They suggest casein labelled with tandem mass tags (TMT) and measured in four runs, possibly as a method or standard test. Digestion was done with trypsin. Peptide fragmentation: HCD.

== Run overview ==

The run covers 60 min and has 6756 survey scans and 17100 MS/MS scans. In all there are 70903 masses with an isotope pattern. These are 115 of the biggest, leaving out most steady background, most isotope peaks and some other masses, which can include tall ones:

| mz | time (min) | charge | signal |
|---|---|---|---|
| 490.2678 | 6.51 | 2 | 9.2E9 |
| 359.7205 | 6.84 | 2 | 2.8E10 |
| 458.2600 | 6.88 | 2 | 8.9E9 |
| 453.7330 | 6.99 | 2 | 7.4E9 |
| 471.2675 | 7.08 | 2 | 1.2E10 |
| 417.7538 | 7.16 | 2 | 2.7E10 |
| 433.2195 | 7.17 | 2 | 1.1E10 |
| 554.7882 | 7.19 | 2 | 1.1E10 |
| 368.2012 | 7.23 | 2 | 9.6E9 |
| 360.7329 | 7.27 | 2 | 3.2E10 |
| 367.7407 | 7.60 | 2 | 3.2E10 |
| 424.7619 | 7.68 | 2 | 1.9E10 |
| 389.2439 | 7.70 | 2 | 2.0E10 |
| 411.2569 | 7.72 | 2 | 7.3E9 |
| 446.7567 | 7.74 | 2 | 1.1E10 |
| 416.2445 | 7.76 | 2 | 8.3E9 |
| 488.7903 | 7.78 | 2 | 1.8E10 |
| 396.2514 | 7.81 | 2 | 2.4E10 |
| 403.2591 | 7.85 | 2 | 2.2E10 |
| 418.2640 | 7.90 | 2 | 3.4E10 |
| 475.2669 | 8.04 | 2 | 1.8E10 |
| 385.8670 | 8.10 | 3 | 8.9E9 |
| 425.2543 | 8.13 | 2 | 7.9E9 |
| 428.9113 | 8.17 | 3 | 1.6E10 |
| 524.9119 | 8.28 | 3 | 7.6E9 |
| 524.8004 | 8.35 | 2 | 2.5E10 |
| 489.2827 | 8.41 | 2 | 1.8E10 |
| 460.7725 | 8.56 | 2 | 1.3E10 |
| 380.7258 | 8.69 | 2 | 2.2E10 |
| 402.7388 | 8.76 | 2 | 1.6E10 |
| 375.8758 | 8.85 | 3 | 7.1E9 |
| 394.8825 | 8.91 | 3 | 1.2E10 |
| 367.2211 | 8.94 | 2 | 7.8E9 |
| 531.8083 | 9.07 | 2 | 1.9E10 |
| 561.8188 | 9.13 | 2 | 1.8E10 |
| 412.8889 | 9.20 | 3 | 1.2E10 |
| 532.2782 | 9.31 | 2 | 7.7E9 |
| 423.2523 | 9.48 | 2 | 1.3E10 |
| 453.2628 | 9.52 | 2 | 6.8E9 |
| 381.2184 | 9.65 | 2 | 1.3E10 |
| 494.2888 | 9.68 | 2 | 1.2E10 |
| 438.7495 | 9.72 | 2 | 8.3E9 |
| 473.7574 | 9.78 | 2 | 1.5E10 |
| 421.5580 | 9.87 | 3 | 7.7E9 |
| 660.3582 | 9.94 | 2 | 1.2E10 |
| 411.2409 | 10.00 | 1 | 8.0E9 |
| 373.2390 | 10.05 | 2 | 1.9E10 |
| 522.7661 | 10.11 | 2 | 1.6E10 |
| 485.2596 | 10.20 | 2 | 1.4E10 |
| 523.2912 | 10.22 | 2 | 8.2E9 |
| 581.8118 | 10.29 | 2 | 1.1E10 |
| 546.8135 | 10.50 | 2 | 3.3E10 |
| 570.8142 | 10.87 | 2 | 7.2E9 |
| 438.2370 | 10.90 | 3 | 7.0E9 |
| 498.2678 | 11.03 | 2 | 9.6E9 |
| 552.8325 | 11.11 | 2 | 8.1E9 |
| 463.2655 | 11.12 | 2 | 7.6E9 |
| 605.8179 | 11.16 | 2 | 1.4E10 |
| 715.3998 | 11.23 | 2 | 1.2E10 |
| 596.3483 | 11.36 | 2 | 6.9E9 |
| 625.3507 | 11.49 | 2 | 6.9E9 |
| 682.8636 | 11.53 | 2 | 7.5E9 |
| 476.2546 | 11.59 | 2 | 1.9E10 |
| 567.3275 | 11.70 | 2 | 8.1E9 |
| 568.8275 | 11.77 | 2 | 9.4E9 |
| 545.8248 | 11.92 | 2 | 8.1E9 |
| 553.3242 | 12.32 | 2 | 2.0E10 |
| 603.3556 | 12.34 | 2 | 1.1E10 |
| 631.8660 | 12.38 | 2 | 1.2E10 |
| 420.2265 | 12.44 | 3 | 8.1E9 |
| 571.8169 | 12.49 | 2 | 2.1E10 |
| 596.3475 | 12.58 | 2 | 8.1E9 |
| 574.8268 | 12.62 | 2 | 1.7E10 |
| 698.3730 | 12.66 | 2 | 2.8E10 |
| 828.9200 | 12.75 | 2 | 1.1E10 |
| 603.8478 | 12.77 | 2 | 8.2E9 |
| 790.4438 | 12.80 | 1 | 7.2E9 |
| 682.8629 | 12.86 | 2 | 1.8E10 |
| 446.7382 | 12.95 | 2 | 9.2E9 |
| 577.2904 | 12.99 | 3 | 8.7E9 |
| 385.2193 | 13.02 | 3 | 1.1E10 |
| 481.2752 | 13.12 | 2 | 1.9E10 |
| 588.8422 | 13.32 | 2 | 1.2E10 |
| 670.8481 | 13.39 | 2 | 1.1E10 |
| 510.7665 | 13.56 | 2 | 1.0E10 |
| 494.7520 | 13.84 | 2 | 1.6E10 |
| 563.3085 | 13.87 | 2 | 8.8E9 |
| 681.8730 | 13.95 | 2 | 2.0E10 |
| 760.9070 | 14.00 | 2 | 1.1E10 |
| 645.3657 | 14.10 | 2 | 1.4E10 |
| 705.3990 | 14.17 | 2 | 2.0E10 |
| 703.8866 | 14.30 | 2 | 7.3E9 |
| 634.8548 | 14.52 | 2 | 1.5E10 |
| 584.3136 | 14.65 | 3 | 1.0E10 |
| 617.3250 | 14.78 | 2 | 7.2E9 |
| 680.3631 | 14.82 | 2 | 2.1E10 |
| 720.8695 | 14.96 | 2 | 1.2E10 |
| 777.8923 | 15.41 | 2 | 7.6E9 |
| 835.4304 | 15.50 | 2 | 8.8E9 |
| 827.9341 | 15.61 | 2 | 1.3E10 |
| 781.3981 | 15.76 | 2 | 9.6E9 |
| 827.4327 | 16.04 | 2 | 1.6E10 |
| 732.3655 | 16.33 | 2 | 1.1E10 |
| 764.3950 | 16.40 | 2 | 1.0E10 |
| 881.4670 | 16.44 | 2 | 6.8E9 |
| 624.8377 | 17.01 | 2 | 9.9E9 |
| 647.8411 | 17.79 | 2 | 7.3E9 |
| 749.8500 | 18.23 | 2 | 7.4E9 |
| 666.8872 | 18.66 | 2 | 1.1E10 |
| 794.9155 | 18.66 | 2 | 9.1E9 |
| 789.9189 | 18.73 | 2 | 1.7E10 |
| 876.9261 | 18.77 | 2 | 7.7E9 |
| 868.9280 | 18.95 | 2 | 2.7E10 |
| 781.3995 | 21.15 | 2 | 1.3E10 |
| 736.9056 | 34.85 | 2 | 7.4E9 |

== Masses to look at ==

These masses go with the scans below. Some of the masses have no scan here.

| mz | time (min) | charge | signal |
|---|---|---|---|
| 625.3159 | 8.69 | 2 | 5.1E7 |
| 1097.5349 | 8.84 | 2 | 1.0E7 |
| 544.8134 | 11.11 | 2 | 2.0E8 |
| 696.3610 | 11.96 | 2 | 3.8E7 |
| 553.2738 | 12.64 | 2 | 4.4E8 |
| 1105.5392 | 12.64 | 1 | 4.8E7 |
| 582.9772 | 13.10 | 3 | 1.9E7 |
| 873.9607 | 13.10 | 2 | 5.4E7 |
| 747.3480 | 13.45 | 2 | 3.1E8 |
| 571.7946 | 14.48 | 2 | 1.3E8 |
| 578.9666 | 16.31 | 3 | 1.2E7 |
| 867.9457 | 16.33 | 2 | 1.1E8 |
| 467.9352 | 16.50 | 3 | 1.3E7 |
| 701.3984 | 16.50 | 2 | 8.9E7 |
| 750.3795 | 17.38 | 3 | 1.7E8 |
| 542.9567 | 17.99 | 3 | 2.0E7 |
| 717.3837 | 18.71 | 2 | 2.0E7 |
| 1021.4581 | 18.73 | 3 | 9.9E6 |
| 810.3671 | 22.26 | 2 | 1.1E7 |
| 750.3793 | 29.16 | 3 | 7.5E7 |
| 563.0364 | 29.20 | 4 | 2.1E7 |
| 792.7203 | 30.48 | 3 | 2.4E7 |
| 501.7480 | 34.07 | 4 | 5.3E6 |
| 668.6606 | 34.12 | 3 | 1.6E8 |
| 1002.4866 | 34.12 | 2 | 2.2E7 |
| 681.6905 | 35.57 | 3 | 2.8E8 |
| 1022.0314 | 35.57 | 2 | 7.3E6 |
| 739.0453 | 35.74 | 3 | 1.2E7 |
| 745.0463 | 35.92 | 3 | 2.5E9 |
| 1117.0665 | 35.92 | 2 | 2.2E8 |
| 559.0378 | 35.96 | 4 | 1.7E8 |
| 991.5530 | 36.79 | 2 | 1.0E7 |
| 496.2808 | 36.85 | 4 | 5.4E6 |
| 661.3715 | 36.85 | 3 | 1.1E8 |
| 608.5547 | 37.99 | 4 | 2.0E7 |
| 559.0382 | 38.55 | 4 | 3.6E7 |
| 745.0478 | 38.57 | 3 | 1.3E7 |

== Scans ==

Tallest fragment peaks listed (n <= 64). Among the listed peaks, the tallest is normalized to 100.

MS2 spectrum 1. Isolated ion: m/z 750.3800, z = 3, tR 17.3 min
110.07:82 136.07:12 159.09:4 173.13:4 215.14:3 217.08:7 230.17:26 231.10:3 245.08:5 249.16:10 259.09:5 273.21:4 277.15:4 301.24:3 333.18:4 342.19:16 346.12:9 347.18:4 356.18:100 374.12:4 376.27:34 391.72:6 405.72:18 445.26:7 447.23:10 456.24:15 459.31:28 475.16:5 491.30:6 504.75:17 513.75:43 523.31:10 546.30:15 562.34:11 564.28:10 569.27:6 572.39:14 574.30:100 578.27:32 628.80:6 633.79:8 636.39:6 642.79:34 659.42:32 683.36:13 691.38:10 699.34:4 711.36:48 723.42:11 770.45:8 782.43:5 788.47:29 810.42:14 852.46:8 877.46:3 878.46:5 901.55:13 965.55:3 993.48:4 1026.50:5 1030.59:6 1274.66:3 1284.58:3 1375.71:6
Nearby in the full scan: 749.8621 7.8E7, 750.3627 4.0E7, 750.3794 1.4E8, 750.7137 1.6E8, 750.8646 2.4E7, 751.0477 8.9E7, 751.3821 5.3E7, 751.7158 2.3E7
Fragment matches: 110.07 [imm. H], 217.08 [internal TD], 230.17 [cleaved tag], 231.10 [internal EE-CO], 245.08 [internal DE], 259.09 [internal EE], 273.21 [a1+], 346.12 [internal TDE], 347.18 [b5-H2O++], 356.18 [b5++], 374.12 [internal DEE], 376.27 [y1+], 405.72 [b6++], 445.26 [b3+], 447.23 [b7-H2O++], 456.24 [b7++], 459.31 [y2-CH4SO+], 475.16 [internal TDEE], 504.75 [b8-H2O++], 513.75 [b8++], 523.31 [y2+], 546.30 [a4+], 569.27 [b9-H2O++], 572.39 [y3-CH4SO+], 574.30 [b4+], 578.27 [b9++], 633.79 [b10-H2O++], 636.39 [y3+], 642.79 [b10++], 659.42 [y4-CH4SO+], 683.36 [a5+], 699.34 [b11++], 711.36 [b5+], 723.42 [y4+], 782.43 [a6+], 788.47 [y5-CH4SO+], 810.42 [b6+], 852.46 [y5+], 901.55 [y6-CH4SO+], 965.55 [y6+], 1026.50 [b8+], 1030.59 [y7-CH4SO+], 1274.66 [y9-CH4SO+], 1284.58 [b10+], 1375.71 [y10-CH4SO+]
Proposed peptide: [TMT6plex]-ASGEHVTDEEIESLM[Oxidation]K[TMT6plex] 99%

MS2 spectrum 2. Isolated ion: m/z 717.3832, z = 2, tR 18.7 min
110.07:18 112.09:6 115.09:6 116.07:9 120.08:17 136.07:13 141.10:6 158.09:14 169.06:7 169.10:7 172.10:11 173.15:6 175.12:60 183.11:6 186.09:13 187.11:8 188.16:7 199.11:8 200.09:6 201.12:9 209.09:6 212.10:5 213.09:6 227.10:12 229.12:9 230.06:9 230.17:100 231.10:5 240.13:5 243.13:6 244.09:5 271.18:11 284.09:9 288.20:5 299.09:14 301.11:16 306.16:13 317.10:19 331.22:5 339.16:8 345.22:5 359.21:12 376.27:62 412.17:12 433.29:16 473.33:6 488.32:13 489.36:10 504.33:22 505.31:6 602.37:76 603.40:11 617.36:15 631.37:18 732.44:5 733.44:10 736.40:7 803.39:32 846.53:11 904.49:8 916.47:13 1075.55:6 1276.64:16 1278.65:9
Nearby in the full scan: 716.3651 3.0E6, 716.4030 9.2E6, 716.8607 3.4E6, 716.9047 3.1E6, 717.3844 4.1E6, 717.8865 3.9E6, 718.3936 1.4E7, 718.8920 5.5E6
Fragment matches: 112.09 [imm. R-NH3], 158.09 [y1-NH3+], 175.12 [y1+], 230.17 [cleaved tag], 331.22 [a1+], 359.21 [b1+], 631.37 [y5+], 803.39 [b5+], 916.47 [b6+], 1075.55 [y9+]
Proposed peptide: [TMT6plex]-ELESDLITER 90%

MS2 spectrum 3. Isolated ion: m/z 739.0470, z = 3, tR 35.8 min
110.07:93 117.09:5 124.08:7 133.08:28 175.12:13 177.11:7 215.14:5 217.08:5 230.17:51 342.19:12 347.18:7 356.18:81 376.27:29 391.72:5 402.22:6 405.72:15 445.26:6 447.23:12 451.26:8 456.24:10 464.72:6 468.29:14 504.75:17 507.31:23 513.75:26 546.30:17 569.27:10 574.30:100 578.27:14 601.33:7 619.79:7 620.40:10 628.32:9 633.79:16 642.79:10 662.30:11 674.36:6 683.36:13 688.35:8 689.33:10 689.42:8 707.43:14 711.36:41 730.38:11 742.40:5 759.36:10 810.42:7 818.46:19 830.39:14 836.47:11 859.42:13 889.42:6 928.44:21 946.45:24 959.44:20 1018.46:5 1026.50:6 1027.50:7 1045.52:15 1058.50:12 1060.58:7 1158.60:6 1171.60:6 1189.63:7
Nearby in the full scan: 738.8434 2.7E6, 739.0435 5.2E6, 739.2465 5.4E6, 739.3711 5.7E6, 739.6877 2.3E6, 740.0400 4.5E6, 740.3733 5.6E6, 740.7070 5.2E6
Compared with scan 1, this peptide measures about 34.00 Da lighter. Shared peaks include scan 1's b5++, b6+, b6++, b7++, b8+, b8++, b9++ and y1+.
Fragment matches: 110.07 [imm. H], 217.08 [internal TD], 230.17 [cleaved tag], 347.18 [b5-H2O++], 356.18 [b5++], 376.27 [y1+], 405.72 [b6++], 445.26 [b3+], 447.23 [b7-H2O++], 456.24 [b7++], 504.75 [b8-H2O++], 507.31 [y2+], 513.75 [b8++], 546.30 [a4+], 569.27 [b9-H2O++], 574.30 [b4+], 578.27 [b9++], 620.40 [y3+], 633.79 [b10++], 683.36 [a5+], 689.42 [y4-H2O+], 707.43 [y4+], 711.36 [b5+], 810.42 [b6+], 818.46 [y5-H2O+], 836.47 [y5+], 1026.50 [b8+], 1060.58 [y7+], 1189.63 [y8+]
Proposed peptide: [TMT6plex]-ASGEHVTDEE[Dehydrated]IESLMK[TMT6plex] 65%; [TMT6plex]-ASGEHVTDE[Dehydrated]EIESLMK[TMT6plex] 15%; [TMT6plex]-ASGEHVTDEEIE[Dehydrated]SLMK[TMT6plex] 10%
The fragments leave the site open.

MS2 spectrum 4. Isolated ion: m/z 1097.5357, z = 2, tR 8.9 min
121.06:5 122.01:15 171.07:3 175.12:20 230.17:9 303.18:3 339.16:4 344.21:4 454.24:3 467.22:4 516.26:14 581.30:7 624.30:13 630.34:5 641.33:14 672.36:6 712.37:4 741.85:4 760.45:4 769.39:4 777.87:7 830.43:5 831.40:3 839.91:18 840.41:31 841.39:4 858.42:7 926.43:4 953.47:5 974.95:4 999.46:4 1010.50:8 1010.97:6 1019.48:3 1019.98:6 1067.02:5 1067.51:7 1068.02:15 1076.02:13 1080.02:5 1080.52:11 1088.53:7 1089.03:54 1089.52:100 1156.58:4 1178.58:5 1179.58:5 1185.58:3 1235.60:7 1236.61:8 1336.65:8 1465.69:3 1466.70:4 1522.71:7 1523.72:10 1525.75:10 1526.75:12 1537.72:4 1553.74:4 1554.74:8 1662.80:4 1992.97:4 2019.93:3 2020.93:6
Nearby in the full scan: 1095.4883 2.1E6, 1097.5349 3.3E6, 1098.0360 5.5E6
Fragment matches: 171.07 [internal P[Oxidation]G], 175.12 [y1+], 230.17 [cleaved tag], 303.18 [y3+], 339.16 [internal AP[Oxidation]GP], 344.21 [b1+], 454.24 [y5-NH3+], 467.22 [internal PAGPSG], 516.26 [b3+], 624.30 [y7-NH3+], 641.33 [y7+], 672.36 [b4+], 712.37 [y8+], 741.85 [b14++], 769.39 [y9+], 830.43 [a6+], 831.40 [y19-NH3++], 839.91 [y19++], 840.41 [b6-H2O+], 841.39 [b6-NH3+], 858.42 [b6+], 953.47 [y11+], 999.46 [b8-NH3+], 1010.50 [y12+], 1088.53 [prec-H2O++], 1089.03 [prec-NH3++], 1089.52 [prec-NH3++ 13C], 1178.58 [y14+], 1179.58 [y14+ 13C], 1235.60 [y15+], 1236.61 [y15+ 13C], 1336.65 [y16+], 1465.69 [y17+], 1466.70 [y17+ 13C], 1522.71 [y18+], 1523.72 [y18+ 13C], 1525.75 [a15+], 1526.75 [a15+ 13C], 1553.74 [b15+], 1554.74 [b15+ 13C]
Proposed peptide: [TMT6plex]-NGDRGETGPAGPSGAP[Oxidation]GPAGAR 70%

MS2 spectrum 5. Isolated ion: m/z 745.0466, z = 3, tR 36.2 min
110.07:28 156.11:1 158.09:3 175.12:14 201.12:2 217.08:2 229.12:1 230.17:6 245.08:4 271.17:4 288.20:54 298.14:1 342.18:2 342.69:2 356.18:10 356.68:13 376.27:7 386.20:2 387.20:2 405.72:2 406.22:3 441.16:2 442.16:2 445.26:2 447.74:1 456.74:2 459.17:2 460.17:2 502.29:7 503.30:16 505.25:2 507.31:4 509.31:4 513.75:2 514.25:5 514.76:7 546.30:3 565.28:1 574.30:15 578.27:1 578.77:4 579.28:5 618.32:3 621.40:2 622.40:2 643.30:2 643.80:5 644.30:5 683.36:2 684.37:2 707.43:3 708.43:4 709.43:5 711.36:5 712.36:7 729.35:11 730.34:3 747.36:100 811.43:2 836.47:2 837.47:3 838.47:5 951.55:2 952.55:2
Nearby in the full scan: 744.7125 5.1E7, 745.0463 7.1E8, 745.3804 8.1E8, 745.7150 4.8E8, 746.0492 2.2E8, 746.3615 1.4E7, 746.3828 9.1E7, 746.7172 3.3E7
Relative to scan 1, the neutral mass is about 16.00 Da lighter. Recurring here: scan 1's b3+, b4+, b5+, b5++, b6++, b8++, b9++ and y1+. Shifted by that mass: that scan's y2+ to 507.31, y4+ to 707.43, y5+ to 836.47.
Fragment matches: 110.07 [imm. H], 230.17 [cleaved tag], 356.18 [b5++], 376.27 [y1+], 405.72 [b6++], 445.26 [b3+], 507.31 [y2+], 513.75 [b8++], 546.30 [a4+], 574.30 [b4+], 578.27 [b9++], 683.36 [a5+], 707.43 [y4+], 711.36 [b5+], 712.36 [y10++], 836.47 [y5+]
Proposed peptide: [TMT6plex]-ASGEHVTDEEIESLMK[TMT6plex] 99%

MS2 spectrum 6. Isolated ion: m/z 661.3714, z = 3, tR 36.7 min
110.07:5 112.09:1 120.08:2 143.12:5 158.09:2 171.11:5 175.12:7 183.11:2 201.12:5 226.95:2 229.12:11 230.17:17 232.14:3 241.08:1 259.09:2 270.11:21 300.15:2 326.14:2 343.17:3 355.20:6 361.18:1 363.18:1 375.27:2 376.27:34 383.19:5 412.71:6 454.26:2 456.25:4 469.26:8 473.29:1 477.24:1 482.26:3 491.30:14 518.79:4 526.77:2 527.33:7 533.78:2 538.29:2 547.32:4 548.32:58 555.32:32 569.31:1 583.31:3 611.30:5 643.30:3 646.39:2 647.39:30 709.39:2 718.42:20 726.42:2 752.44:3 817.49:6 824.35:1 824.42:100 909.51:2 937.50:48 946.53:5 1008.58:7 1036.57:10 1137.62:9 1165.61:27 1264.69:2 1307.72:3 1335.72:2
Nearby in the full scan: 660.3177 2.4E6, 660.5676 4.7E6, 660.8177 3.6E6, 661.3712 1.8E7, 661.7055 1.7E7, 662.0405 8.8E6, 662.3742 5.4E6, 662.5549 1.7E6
Fragment matches: 112.09 [imm. R-NH3], 143.12 [internal VA-CO], 171.11 [internal VA], 201.12 [internal DI-CO], 229.12 [internal DI], 230.17 [cleaved tag], 270.11 [internal PGD], 300.15 [internal EVA], 326.14 [b3-NH3+], 343.17 [b3+], 376.27 [y1+], 383.19 [internal PGDI], 412.71 [b8++], 456.25 [b4+], 469.26 [b9++], 473.29 [y2-H2O+], 482.26 [internal PGDIV], 491.30 [y2+], 518.79 [b10++], 527.33 [a5+], 538.29 [b5-NH3+], 547.32 [y14+++], 548.32 [y3+], 555.32 [b5+], 583.31 [b11++], 611.30 [internal PGDIVE], 647.39 [y4+], 709.39 [b7+], 718.42 [y5+], 817.49 [y6+], 824.42 [b8+], 909.51 [a9+], 937.50 [b9+], 946.53 [y7+], 1008.58 [a10+], 1036.57 [b10+], 1137.62 [a11+], 1165.61 [b11+], 1264.69 [b12+], 1307.72 [a13+], 1335.72 [b13+]
Proposed peptide: ARDIVPGDIVEVAVGDK[TMT6plex] 99%

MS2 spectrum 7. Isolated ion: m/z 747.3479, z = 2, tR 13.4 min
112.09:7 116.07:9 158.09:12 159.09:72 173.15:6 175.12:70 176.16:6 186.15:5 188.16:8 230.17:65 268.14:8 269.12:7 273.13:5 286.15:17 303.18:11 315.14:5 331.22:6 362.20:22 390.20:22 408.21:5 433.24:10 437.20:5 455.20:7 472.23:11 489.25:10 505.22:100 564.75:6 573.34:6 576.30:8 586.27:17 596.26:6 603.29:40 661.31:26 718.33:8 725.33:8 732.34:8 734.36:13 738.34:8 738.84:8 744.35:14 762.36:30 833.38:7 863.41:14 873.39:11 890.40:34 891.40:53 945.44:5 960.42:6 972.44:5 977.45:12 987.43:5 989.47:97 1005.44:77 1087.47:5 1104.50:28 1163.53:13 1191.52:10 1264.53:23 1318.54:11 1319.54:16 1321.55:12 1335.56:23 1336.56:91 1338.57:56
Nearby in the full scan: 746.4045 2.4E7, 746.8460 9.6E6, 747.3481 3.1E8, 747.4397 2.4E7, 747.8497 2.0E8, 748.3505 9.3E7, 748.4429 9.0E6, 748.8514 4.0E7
Fragment matches: 112.09 [imm. R-NH3], 158.09 [y1-NH3+], 159.09 [imm. W], 175.12 [y1+], 230.17 [cleaved tag], 286.15 [y2-NH3+], 303.18 [y2+], 315.14 [internal WQ], 362.20 [a1+], 390.20 [b1+], 472.23 [y3-NH3+], 489.25 [y3+], 505.22 [b2+], 576.30 [a3+], 586.27 [y4-NH3+], 603.29 [y4+], 661.31 [b4+], 732.34 [y5+], 734.36 [a5+], 738.34 [prec-H2O++], 738.84 [prec-NH3++], 744.35 [b5-H2O+], 762.36 [b5+], 833.38 [y6+], 863.41 [a6+], 873.39 [b6-H2O+], 890.40 [y7+], 891.40 [b6+], 972.44 [y8-NH3+], 977.45 [a7+], 987.43 [b7-H2O+], 989.47 [y8+], 1005.44 [b7+], 1087.47 [y9-NH3+], 1104.50 [y9+], 1163.53 [a8+], 1191.52 [b8+]
Proposed peptide: [TMT6plex]-C[Carbamidomethyl]DVGTENWQR 99%

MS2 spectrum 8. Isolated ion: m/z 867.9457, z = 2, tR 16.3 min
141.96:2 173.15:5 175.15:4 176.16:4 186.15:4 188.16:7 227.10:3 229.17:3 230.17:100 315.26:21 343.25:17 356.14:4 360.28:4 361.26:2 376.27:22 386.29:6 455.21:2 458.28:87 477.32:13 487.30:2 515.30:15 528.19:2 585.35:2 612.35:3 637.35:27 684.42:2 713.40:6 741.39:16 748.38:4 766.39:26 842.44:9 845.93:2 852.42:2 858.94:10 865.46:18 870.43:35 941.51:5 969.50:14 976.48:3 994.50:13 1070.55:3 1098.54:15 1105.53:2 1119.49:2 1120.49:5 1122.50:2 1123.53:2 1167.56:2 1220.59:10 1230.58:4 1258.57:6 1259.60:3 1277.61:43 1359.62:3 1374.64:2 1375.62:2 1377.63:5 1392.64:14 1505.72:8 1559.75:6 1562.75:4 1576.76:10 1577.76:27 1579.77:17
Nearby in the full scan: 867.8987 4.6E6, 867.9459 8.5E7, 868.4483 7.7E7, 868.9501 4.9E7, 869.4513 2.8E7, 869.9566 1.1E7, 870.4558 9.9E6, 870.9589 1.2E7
Fragment matches: 227.10 [internal PE], 230.17 [cleaved tag], 315.26 [a1+], 343.25 [b1+], 356.14 [internal PEE], 376.27 [y1+], 455.21 [internal PEEV], 458.28 [b2+], 477.32 [y2+], 487.30 [a3+], 515.30 [b3+], 612.35 [b4+], 637.35 [y3+], 713.40 [a5+], 741.39 [b5+], 748.38 [y4-H2O+], 766.39 [y4+], 842.44 [a6+], 852.42 [b6-H2O+], 858.94 [prec-H2O++], 865.46 [y5+], 870.43 [b6+], 941.51 [a7+], 969.50 [b7+], 976.48 [y6-H2O+], 994.50 [y6+], 1070.55 [a8+], 1098.54 [b8+], 1105.53 [y7-H2O+], 1123.53 [y7+], 1220.59 [y8+], 1230.58 [a9+], 1258.57 [b9+], 1259.60 [y9-H2O+], 1277.61 [y9+], 1359.62 [b10+], 1374.64 [y10-H2O+], 1375.62 [y10-NH3+], 1392.64 [y10+]
Proposed peptide: [TMT6plex]-LDGPEEVEC[Carbamidomethyl]TK[TMT6plex] 99%

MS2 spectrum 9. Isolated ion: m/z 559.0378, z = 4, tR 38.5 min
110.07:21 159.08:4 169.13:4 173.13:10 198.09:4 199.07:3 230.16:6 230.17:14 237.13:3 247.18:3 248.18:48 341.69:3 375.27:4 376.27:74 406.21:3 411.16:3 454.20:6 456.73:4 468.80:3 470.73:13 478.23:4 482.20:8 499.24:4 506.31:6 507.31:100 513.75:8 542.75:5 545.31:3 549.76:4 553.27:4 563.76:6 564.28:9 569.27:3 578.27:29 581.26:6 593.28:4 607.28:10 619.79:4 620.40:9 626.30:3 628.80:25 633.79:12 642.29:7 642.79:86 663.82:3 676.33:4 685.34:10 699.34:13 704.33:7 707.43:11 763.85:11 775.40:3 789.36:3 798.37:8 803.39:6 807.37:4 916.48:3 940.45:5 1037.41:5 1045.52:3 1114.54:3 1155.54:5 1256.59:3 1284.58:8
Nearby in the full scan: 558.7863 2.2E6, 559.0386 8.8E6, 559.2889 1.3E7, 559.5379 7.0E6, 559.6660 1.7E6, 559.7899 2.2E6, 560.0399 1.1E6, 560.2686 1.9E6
The same neutral mass as scan 5, at another charge, but 2 min later. The peaks in common include that scan's b8++, b9++, y1+, y2+ and y4+.
Fragment matches: 110.07 [imm. H], 230.17 [cleaved tag], 237.13 [internal HV], 376.27 [y1+], 411.16 [internal SGEH], 507.31 [y2+], 513.75 [b8++], 569.27 [b9-H2O++], 578.27 [b9++], 620.40 [y3+], 633.79 [b10-H2O++], 642.79 [b10++], 699.34 [b11++], 707.43 [y4+], 763.85 [b12++], 798.37 [b13-H2O++], 807.37 [b13++], 1155.54 [b9+], 1256.59 [a10+], 1284.58 [b10+]
Proposed peptide: [TMT6plex]-ASGEHVTDEEIESLMK[TMT6plex] 99%

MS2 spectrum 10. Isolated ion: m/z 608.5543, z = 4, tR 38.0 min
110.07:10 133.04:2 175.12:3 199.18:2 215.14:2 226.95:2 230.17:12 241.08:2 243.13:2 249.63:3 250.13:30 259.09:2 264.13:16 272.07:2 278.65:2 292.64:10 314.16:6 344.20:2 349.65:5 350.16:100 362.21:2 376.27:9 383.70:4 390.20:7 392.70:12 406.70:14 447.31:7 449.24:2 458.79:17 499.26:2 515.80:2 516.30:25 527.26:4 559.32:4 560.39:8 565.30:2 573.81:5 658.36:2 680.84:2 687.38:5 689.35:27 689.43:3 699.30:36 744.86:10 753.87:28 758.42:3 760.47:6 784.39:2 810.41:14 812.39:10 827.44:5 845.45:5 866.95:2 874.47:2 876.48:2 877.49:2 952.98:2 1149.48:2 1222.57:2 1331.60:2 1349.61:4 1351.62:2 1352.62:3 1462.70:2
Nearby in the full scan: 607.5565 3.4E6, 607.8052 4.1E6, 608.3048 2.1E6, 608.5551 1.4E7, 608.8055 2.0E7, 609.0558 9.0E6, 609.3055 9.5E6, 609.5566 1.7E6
Fragment matches: 110.07 [imm. H], 133.04 [imm. C(cam)], 215.14 [internal LE-CO], 230.17 [cleaved tag], 243.13 [internal LE], 264.13 [b2++], 292.64 [b3++], 350.16 [b4++], 362.21 [a1+], 376.27 [y1+], 390.20 [b1+], 406.70 [b5++], 447.31 [y2+], 458.79 [y6++], 499.26 [a2+], 516.30 [y7++], 527.26 [b2+], 560.39 [y3+], 565.30 [y8-NH3++], 573.81 [y8++], 680.84 [y10-NH3++], 689.35 [y10++], 689.43 [y4+], 699.30 [b4+], 744.86 [y11-H2O++], 753.87 [y11++], 760.47 [y5+], 784.39 [a5+], 810.41 [y12++], 812.39 [b5+], 866.95 [y13++], 952.98 [y15++]
Proposed peptide: [TMT6plex]-C[Carbamidomethyl]HGDLLEC[Carbamidomethyl]ADDRAELAK[TMT6plex] 99%

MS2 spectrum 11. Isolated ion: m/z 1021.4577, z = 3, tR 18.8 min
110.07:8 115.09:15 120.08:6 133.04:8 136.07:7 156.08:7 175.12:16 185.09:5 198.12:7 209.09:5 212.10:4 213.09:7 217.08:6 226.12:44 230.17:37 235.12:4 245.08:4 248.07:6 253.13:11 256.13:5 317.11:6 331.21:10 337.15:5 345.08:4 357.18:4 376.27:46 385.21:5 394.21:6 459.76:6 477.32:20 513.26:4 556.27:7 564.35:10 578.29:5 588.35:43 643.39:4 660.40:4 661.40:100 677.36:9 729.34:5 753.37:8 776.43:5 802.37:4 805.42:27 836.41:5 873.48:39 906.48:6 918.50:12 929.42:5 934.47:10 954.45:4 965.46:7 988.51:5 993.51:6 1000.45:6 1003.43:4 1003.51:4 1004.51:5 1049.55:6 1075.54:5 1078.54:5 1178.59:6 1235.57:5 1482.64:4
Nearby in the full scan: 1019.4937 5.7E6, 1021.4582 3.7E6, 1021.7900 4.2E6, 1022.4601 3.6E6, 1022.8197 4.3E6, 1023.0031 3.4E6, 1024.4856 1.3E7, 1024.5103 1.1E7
Fragment matches: 133.04 [imm. C(cam)], 230.17 [cleaved tag], 256.13 [internal PAS], 331.21 [y4++], 376.27 [y1+], 385.21 [internal EAAL], 394.21 [internal PQPA], 477.32 [y2+], 513.26 [internal PASSGL], 564.35 [y3+], 643.39 [y4-H2O+], 661.40 [y4+], 776.43 [y5+], 873.48 [y6+], 988.51 [y7+], 1075.54 [y8+], 1235.57 [y9+], 1482.64 [y11+]
Proposed peptide: [Acetyl]-AEPQPASSGLTDEAALSC[Carbamidomethyl]C[Carbamidomethyl]SDPDPSTK[TMT6plex] 90%
Probable co-eluting peptide: [TMT6plex]-SSSSVQLMESSESTNTTIEDEDTK[TMT6plex], 3+, precursor 1021.82. Ions: 578.29 [b4+], 677.36 [b5+], 805.42 [b6+], 836.41 [y5+], 918.50 [b7+], 965.46 [y6+], 1049.55 [b8+], 1078.54 [y7+], 1178.59 [b9+]

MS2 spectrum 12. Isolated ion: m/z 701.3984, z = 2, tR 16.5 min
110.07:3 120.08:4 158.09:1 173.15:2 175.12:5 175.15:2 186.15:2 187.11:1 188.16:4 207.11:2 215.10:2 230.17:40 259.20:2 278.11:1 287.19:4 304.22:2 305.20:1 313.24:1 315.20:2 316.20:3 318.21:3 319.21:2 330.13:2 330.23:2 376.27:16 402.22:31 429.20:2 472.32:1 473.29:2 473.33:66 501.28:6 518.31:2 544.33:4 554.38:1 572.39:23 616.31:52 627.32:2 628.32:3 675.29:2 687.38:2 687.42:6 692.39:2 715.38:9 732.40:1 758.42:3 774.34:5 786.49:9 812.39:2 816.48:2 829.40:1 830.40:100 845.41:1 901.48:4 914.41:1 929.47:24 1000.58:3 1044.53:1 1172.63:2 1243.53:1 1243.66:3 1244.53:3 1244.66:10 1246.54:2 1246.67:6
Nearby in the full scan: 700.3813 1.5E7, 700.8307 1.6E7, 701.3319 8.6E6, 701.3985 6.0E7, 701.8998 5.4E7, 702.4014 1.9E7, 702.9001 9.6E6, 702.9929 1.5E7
Fragment matches: 187.11 [internal DV-CO], 215.10 [internal DV], 230.17 [cleaved tag], 259.20 [a1+], 287.19 [b1+], 330.13 [internal DVD], 376.27 [y1+], 402.22 [b2+], 429.20 [internal DVDV], 473.29 [a3+], 473.33 [y2+], 501.28 [b3+], 554.38 [y3-H2O+], 572.39 [y3+], 616.31 [b4+], 687.38 [a5+], 687.42 [y4+], 692.39 [prec-H2O++], 715.38 [b5+], 786.49 [y5+], 812.39 [b6-H2O+], 830.40 [b6+], 901.48 [a7+], 929.47 [b7+], 1000.58 [y7+]
Proposed peptide: [TMT6plex]-GDVDVDVPK[TMT6plex] 99%

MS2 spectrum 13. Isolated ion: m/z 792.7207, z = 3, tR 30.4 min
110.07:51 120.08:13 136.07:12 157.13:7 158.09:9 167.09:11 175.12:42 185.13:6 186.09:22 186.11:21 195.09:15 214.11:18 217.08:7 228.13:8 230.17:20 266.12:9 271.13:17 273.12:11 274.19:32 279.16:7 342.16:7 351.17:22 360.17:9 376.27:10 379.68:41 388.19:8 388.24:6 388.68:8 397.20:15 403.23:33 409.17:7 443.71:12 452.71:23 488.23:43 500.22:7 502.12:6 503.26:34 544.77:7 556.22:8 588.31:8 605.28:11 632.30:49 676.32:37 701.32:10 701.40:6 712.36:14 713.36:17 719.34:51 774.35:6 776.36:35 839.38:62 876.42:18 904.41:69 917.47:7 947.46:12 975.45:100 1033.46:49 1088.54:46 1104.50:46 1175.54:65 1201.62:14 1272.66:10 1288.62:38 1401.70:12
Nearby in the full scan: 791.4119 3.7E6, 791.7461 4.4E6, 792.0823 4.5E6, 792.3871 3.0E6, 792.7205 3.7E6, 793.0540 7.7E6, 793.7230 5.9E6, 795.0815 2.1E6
Fragment matches: 110.07 [imm. H], 136.07 [imm. Y], 157.13 [internal AL-CO], 158.09 [y1-NH3+], 167.09 [internal GH-CO], 175.12 [y1+], 185.13 [internal AL], 186.09 [internal GQ], 195.09 [internal GH], 217.08 [internal ES], 230.17 [cleaved tag], 266.12 [internal AGH], 273.12 [internal SGQ], 274.19 [y2+], 388.24 [b2+], 403.23 [y3+], 503.26 [b3+], 605.28 [y5+], 632.30 [b4+], 676.32 [y6+], 701.32 [b5-H2O+], 719.34 [b5+], 776.36 [b6+], 839.38 [y7+], 876.42 [a7+], 904.41 [b7+], 947.46 [a8+], 975.45 [b8+], 1033.46 [y9+], 1088.54 [b9+], 1104.50 [y10+], 1175.54 [y11+], 1201.62 [b10+], 1272.66 [b11+], 1288.62 [y12+], 1401.70 [y13+]
Proposed peptide: [TMT6plex]-SADESGQALLAAGHYASDEVR 99%
Probable co-eluting peptide: [TMT6plex]-TEQLTDSTEISLLPPDIDR, 3+, precursor 791.41. Ions: 588.31 [b3+], 701.40 [b4+], 712.36 [y6+], 917.47 [b6+]

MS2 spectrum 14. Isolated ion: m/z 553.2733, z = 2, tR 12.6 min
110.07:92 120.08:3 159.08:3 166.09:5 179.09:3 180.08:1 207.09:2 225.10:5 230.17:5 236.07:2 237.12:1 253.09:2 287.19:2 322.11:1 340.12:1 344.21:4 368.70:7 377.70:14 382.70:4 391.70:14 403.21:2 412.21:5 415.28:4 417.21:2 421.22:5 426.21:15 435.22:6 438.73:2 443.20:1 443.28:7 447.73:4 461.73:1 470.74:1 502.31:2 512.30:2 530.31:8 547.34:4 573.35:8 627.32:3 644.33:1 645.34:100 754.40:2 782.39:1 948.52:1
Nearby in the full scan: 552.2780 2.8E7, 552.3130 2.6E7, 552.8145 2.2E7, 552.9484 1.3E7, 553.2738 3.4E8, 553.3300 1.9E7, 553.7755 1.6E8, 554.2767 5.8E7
Fragment matches: 110.07 [imm. H], 120.08 [imm. F], 159.08 [internal SA], 166.09 [y1+], 207.09 [internal HS-H2O], 225.10 [internal HS], 230.17 [cleaved tag], 237.12 [y2+], 253.09 [internal DH], 287.19 [b1+], 322.11 [internal SDH-H2O], 340.12 [internal SDH], 344.21 [b2+], 382.70 [b6-H2O++], 391.70 [b6++], 415.28 [a3+], 426.21 [b7-H2O++], 435.22 [b7++], 443.20 [y4-H2O+], 443.28 [b3+], 461.73 [b8-H2O++], 470.74 [b8++], 502.31 [a4+], 512.30 [b4-H2O+], 530.31 [b4+], 627.32 [b5-H2O+], 645.34 [b5+], 754.40 [a6+], 782.39 [b6+]
Proposed peptide: [TMT6plex]-GGVSDHSAF 99%

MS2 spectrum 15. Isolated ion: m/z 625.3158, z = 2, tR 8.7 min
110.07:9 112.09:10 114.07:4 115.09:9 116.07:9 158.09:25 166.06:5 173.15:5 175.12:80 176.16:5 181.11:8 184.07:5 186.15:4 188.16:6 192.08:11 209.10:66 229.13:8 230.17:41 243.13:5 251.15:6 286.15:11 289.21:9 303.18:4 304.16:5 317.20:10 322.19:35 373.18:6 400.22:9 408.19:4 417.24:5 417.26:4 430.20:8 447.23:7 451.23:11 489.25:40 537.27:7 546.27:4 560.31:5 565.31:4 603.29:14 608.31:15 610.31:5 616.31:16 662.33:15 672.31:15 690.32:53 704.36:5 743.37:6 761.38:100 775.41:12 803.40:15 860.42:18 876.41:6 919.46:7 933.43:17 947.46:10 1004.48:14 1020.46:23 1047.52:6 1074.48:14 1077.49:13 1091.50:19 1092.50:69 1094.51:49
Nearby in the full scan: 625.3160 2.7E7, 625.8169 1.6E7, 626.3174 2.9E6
Fragment matches: 112.09 [imm. R-NH3], 158.09 [y1-NH3+], 175.12 [y1+], 229.13 [y2-NH3+], 230.17 [cleaved tag], 286.15 [y3-NH3+], 289.21 [a1+], 303.18 [y3+], 317.20 [b1+], 373.18 [y4-NH3+], 430.20 [y5-NH3+], 447.23 [y5+], 489.25 [b3+], 546.27 [b4+], 560.31 [y6+], 603.29 [b5+], 616.31 [prec-H2O++], 662.33 [a6+], 672.31 [b6-H2O+], 690.32 [b6+], 704.36 [y8+], 743.37 [y9-H2O+], 761.38 [y9+], 775.41 [a7+], 803.40 [b7+], 860.42 [b8+], 876.41 [y10+], 919.46 [a9+], 933.43 [y11+], 947.46 [b9+], 1004.48 [b10+]
Proposed peptide: [TMT6plex]-SGDGGSLGSGAR 99%

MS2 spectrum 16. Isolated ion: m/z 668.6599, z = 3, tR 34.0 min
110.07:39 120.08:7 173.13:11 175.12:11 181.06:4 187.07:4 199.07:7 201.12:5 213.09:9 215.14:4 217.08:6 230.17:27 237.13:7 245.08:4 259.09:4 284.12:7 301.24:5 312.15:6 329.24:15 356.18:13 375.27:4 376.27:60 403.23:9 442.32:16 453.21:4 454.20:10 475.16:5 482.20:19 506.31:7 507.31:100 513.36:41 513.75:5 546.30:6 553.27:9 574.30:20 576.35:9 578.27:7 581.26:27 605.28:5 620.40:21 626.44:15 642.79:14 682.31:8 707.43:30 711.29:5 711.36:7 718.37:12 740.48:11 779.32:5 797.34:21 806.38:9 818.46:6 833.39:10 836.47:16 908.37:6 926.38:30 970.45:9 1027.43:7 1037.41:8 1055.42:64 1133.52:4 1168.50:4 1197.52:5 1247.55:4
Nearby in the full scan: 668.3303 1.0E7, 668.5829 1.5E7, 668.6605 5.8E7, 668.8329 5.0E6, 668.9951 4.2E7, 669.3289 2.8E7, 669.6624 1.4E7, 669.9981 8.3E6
Compared with scan 5, the neutral mass is about 229.16 Da lighter. Recurring here: scan 5's y1+, y2+, y4+ and y5+. Shifted by that mass: that scan's b5+ to 482.20.
Fragment matches: 110.07 [imm. H], 173.13 [internal VT-CO], 187.07 [internal GE], 199.07 [internal TD-H2O], 201.12 [internal VT], 217.08 [internal TD], 230.17 [cleaved tag], 237.13 [internal HV], 245.08 [internal DE], 259.09 [internal EE], 376.27 [y1+], 453.21 [internal HVTD], 454.20 [a5+], 475.16 [internal TDEE], 482.20 [b5+], 507.31 [y2+], 553.27 [a6+], 581.26 [b6+], 620.40 [y3+], 682.31 [b7+], 707.43 [y4+], 779.32 [b8-H2O+], 797.34 [b8+], 818.46 [y5-H2O+], 836.47 [y5+], 908.37 [b9-H2O+], 926.38 [b9+], 1027.43 [a10+], 1037.41 [b10-H2O+], 1055.42 [b10+], 1168.50 [b11+]
Proposed peptide: ASGEHVTDEEIESLMK[TMT6plex] 99%

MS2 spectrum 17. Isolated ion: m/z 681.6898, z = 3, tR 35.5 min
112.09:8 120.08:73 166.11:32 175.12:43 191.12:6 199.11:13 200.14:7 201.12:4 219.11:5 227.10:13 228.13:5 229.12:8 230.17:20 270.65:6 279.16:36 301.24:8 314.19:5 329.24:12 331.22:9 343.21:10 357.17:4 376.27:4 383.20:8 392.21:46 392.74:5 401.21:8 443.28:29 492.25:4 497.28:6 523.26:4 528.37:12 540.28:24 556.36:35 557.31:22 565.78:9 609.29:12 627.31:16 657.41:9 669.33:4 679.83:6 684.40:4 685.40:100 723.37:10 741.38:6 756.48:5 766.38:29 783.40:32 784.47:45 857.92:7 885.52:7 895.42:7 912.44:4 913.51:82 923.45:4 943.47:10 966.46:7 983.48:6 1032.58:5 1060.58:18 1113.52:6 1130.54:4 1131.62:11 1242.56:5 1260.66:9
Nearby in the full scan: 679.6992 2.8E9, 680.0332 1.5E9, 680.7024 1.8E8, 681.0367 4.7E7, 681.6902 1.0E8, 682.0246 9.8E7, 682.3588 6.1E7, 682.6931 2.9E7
Fragment matches: 112.09 [imm. R-NH3], 120.08 [imm. F], 166.11 [y2++], 175.12 [y1+], 191.12 [internal FA-CO], 199.11 [internal EP-CO], 200.14 [internal NI-CO], 201.12 [internal EV-CO], 219.11 [internal FA], 227.10 [internal EP], 228.13 [internal NI], 229.12 [internal EV], 230.17 [cleaved tag], 270.65 [y4-NH3++], 279.16 [y4++], 301.24 [a1+], 314.19 [y2-NH3+], 329.24 [b1+], 331.22 [y2+], 357.17 [internal NIE], 383.20 [y6-H2O++], 392.21 [y6++], 443.28 [b2+], 492.25 [y8++], 528.37 [a3+], 540.28 [y4-NH3+], 556.36 [b3+], 557.31 [y4+], 565.78 [y9++], 609.29 [internal PEPER], 657.41 [a4+], 669.33 [y5-NH3+], 679.83 [y11++], 685.40 [b4+], 756.48 [a5+], 766.38 [y6-NH3+], 783.40 [y6+], 784.47 [b5+], 857.92 [y14++], 885.52 [a6+], 895.42 [y7-NH3+], 912.44 [y7+], 913.51 [b6+], 966.46 [y8-NH3+], 983.48 [y8+], 1032.58 [a7+], 1060.58 [b7+], 1113.52 [y9-NH3+], 1130.54 [y9+], 1131.62 [b8+], 1242.56 [y10-NH3+], 1260.66 [b9+]
Proposed peptide: [TMT6plex]-VNIEVEFAEPEPERR 99%

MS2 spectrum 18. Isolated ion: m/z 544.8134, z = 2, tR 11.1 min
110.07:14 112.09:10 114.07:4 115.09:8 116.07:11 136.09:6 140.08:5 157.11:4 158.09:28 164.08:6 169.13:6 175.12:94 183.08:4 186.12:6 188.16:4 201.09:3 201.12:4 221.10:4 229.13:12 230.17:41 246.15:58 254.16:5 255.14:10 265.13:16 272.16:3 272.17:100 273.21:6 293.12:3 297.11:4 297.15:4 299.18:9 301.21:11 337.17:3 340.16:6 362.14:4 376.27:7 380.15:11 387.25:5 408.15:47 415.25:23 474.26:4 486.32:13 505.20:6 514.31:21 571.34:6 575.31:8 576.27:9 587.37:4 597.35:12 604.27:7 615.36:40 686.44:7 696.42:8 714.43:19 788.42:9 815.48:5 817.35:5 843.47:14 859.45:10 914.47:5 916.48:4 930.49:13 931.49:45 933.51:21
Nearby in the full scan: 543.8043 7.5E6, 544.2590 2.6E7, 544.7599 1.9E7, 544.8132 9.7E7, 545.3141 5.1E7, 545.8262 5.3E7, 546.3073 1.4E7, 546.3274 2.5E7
Fragment matches: 112.09 [imm. R-NH3], 157.11 [y1-H2O+], 158.09 [y1-NH3+], 175.12 [y1+], 183.08 [internal EA-H2O], 201.09 [internal EA], 201.12 [internal VT], 229.13 [y2-NH3+], 230.17 [cleaved tag], 246.15 [y2+], 273.21 [a1+], 301.21 [b1+], 387.25 [a2+], 415.25 [b2+], 474.26 [y4+], 486.32 [a3+], 514.31 [b3+], 575.31 [y5+], 587.37 [a4+], 597.35 [b4-H2O+], 615.36 [b4+], 686.44 [a5+], 696.42 [b5-H2O+], 714.43 [b5+], 788.42 [y7+], 815.48 [a6+], 843.47 [b6+]
Proposed peptide: [TMT6plex]-ANVTVEAR 99%

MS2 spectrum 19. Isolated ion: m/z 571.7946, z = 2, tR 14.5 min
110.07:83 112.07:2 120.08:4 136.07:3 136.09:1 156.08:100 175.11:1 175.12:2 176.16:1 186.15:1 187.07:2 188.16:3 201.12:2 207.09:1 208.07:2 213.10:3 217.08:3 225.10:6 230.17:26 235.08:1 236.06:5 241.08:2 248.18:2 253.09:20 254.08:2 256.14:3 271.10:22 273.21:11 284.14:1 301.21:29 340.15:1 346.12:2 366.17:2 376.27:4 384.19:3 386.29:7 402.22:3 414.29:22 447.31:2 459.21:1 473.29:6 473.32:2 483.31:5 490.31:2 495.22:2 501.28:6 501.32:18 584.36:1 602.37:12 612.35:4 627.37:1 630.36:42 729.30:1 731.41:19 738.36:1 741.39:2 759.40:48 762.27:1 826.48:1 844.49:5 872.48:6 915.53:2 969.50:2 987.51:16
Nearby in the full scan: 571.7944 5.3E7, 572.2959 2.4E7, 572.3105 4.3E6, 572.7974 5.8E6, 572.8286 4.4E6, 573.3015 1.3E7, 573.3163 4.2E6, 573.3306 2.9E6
Fragment matches: 110.07 [imm. H], 156.08 [y1+], 201.12 [internal IS], 217.08 [internal SE], 230.17 [cleaved tag], 253.09 [y2-H2O+], 271.10 [y2+], 273.21 [a1+], 301.21 [b1+], 346.12 [internal SEE], 366.17 [y3-H2O+], 384.19 [y3+], 386.29 [a2+], 414.29 [b2+], 459.21 [internal ISEE], 473.32 [a3+], 483.31 [b3-H2O+], 495.22 [y4-H2O+], 501.32 [b3+], 602.37 [a4+], 612.35 [b4-H2O+], 630.36 [b4+], 729.30 [y6+], 731.41 [a5+], 741.39 [b5-H2O+], 759.40 [b5+], 844.49 [a6+], 872.48 [b6+], 969.50 [b7-H2O+], 987.51 [b7+]
Proposed peptide: [TMT6plex]-AISEELDH 99%

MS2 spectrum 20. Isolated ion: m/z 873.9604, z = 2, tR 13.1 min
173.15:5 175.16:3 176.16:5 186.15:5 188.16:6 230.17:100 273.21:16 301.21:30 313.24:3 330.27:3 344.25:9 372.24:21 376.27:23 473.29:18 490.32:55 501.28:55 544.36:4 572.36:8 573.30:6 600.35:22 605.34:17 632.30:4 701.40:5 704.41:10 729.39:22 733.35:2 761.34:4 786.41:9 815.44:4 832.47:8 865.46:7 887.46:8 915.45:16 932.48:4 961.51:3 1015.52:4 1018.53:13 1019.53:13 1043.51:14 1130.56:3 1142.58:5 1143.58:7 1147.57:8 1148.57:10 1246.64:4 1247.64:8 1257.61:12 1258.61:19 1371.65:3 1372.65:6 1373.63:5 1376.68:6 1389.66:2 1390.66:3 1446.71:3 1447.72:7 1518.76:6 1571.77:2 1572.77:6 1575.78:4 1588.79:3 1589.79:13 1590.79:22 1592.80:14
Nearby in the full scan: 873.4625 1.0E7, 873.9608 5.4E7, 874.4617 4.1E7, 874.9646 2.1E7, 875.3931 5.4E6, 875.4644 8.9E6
Fragment matches: 230.17 [cleaved tag], 273.21 [a1+], 301.21 [b1+], 344.25 [a2+], 372.24 [b2+], 376.27 [y1+], 473.29 [a3+], 490.32 [y2+], 501.28 [b3+], 572.36 [a4+], 600.35 [b4+], 605.34 [y3+], 701.40 [a5+], 704.41 [y4+], 729.39 [b5+], 786.41 [b6+], 815.44 [y5-NH3+], 832.47 [y5+], 887.46 [a7+], 915.45 [b7+], 961.51 [y6+], 1015.52 [a8+], 1018.53 [y7+], 1019.53 [y7+ 13C], 1043.51 [b8+], 1142.58 [b9+], 1147.57 [y8+], 1148.57 [y8+ 13C], 1246.64 [y9+], 1257.61 [b10+], 1371.65 [b11+], 1446.71 [y11+]
Proposed peptide: [TMT6plex]-AAEVEGEQVDNK[TMT6plex] 99%

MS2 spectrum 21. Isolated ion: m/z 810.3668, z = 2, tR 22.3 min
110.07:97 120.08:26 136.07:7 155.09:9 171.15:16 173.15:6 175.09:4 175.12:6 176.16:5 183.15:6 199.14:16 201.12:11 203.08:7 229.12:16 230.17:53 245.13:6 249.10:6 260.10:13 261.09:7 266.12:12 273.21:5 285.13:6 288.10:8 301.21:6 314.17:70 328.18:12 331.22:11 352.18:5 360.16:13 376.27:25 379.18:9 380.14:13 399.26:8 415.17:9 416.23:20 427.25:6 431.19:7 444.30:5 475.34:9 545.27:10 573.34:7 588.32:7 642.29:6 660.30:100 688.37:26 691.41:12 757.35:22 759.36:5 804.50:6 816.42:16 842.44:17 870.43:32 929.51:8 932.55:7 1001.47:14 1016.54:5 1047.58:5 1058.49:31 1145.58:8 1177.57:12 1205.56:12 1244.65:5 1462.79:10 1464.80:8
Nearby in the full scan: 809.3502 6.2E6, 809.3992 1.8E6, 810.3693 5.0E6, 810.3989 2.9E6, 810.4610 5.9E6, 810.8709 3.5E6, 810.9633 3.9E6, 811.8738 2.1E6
Fragment matches: 110.07 [imm. H], 120.08 [imm. F], 230.17 [cleaved tag], 245.13 [internal IM], 260.10 [y2-H2O+], 261.09 [y2-NH3+], 266.12 [internal HQ], 273.21 [a1+], 285.13 [internal FH], 301.21 [b1+], 415.17 [y3+], 416.23 [b2+], 545.27 [b3+], 642.29 [b4-H2O+], 660.30 [b4+], 757.35 [b5+], 842.44 [a6+], 870.43 [b6+], 1001.47 [b7+], 1058.49 [b8+], 1177.57 [a9+], 1205.56 [b9+]
Proposed peptide: [TMT6plex]-ADEDPIMGFHQM 99%

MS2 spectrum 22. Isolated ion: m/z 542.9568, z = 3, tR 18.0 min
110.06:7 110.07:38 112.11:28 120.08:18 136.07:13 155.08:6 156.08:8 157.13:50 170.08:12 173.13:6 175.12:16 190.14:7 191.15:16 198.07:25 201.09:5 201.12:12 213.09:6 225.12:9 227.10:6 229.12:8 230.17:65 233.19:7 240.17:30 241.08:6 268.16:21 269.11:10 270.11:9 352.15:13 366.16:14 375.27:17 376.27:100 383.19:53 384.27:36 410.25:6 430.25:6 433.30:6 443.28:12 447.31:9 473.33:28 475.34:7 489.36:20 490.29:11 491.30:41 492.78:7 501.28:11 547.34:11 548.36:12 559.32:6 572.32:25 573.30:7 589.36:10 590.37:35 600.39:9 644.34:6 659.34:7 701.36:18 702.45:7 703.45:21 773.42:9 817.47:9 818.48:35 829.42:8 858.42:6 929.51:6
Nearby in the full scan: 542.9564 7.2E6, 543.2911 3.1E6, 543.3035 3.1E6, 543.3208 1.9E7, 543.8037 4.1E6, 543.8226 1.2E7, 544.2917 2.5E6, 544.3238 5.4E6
Fragment matches: none made
Proposed peptide: unknown

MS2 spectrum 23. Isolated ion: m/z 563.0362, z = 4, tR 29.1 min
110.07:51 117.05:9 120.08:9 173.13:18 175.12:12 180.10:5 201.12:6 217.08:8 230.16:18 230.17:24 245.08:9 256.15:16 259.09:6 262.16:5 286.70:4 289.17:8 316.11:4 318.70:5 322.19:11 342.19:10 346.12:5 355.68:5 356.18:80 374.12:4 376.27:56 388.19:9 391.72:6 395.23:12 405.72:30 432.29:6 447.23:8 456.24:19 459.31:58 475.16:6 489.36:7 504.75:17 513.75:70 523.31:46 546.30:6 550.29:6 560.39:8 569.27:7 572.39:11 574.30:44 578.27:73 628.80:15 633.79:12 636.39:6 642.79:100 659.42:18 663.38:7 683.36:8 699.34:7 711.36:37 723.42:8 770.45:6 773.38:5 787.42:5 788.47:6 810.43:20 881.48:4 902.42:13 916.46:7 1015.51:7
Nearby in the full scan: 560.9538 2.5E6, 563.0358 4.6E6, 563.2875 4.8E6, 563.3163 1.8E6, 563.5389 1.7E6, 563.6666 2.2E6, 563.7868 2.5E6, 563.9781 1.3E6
Same neutral mass as scan 1, at another charge, but 12 min later. The peaks in common include scan 1's b8++, b9++, b10++, b11++, y1+, y2+, y3+ and y4+.
Fragment matches: 110.07 [imm. H], 173.13 [internal VT-CO], 201.12 [internal VT], 217.08 [internal TD], 230.16 [y2-CH4SO++], 230.17 [cleaved tag], 245.08 [internal DE], 259.09 [internal EE], 262.16 [y2++], 286.70 [y3-CH4SO++], 318.70 [y3++], 346.12 [internal TDE], 356.18 [b5++], 374.12 [internal DEE], 376.27 [y1+], 405.72 [b6++], 447.23 [b7-H2O++], 456.24 [b7++], 459.31 [y2-CH4SO+], 475.16 [internal TDEE], 504.75 [b8-H2O++], 513.75 [b8++], 523.31 [y2+], 546.30 [a4+], 569.27 [b9-H2O++], 572.39 [y3-CH4SO+], 574.30 [b4+], 578.27 [b9++], 633.79 [b10-H2O++], 636.39 [y3+], 642.79 [b10++], 659.42 [y4-CH4SO+], 683.36 [a5+], 699.34 [b11++], 711.36 [b5+], 723.42 [y4+], 788.47 [y5-CH4SO+], 810.43 [b6+]
Proposed peptide: [TMT6plex]-ASGEHVTDEEIESLM[Oxidation]K[TMT6plex] 99%

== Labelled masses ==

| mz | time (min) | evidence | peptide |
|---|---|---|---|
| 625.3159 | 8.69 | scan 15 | [TMT6plex]-SGDGGSLGSGAR |
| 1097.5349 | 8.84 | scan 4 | [TMT6plex]-NGDRGETGPAGPSGAP[Oxidation]GPAGAR (uncertain) |
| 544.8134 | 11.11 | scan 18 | [TMT6plex]-ANVTVEAR |
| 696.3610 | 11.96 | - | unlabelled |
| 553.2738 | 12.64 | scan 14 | [TMT6plex]-GGVSDHSAF |
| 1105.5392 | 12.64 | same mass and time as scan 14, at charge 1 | [TMT6plex]-GGVSDHSAF |
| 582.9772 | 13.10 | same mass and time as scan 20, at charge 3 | [TMT6plex]-AAEVEGEQVDNK[TMT6plex] |
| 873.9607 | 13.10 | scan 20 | [TMT6plex]-AAEVEGEQVDNK[TMT6plex] |
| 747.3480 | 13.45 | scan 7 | [TMT6plex]-C[Carbamidomethyl]DVGTENWQR |
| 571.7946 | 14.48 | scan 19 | [TMT6plex]-AISEELDH |
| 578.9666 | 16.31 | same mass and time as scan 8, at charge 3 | [TMT6plex]-LDGPEEVEC[Carbamidomethyl]TK[TMT6plex] |
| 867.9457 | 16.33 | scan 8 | [TMT6plex]-LDGPEEVEC[Carbamidomethyl]TK[TMT6plex] |
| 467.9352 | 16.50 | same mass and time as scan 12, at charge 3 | [TMT6plex]-GDVDVDVPK[TMT6plex] |
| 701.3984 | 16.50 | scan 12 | [TMT6plex]-GDVDVDVPK[TMT6plex] |
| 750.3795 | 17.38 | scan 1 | [TMT6plex]-ASGEHVTDEEIESLM[Oxidation]K[TMT6plex] |
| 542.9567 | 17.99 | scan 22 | unlabelled |
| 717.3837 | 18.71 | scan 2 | [TMT6plex]-ELESDLITER |
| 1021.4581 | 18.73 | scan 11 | [Acetyl]-AEPQPASSGLTDEAALSC[Carbamidomethyl]C[Carbamidomethyl]SDPDPSTK[TMT6plex] |
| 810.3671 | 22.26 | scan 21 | [TMT6plex]-ADEDPIMGFHQM |
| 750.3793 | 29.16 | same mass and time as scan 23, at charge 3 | [TMT6plex]-ASGEHVTDEEIESLM[Oxidation]K[TMT6plex] |
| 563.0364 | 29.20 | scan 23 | [TMT6plex]-ASGEHVTDEEIESLM[Oxidation]K[TMT6plex] |
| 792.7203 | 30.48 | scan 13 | [TMT6plex]-SADESGQALLAAGHYASDEVR |
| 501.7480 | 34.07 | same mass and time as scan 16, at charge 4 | ASGEHVTDEEIESLMK[TMT6plex] |
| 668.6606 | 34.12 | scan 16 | ASGEHVTDEEIESLMK[TMT6plex] |
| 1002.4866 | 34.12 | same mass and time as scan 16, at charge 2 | ASGEHVTDEEIESLMK[TMT6plex] |
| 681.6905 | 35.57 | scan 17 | [TMT6plex]-VNIEVEFAEPEPERR |
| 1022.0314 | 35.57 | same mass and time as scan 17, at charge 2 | [TMT6plex]-VNIEVEFAEPEPERR |
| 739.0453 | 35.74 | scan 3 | [TMT6plex]-ASGEHVTDEE[Dehydrated]IESLMK[TMT6plex] (site uncertain) |
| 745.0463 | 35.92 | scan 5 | [TMT6plex]-ASGEHVTDEEIESLMK[TMT6plex] |
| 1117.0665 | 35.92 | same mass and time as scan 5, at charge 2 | [TMT6plex]-ASGEHVTDEEIESLMK[TMT6plex] |
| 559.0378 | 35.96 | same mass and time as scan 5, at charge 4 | [TMT6plex]-ASGEHVTDEEIESLMK[TMT6plex] |
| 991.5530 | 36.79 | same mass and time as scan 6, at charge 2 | ARDIVPGDIVEVAVGDK[TMT6plex] |
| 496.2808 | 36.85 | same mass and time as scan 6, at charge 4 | ARDIVPGDIVEVAVGDK[TMT6plex] |
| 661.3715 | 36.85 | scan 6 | ARDIVPGDIVEVAVGDK[TMT6plex] |
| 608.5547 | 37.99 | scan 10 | [TMT6plex]-C[Carbamidomethyl]HGDLLEC[Carbamidomethyl]ADDRAELAK[TMT6plex] |
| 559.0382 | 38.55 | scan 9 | [TMT6plex]-ASGEHVTDEEIESLMK[TMT6plex] |
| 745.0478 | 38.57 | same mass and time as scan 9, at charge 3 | [TMT6plex]-ASGEHVTDEEIESLMK[TMT6plex] |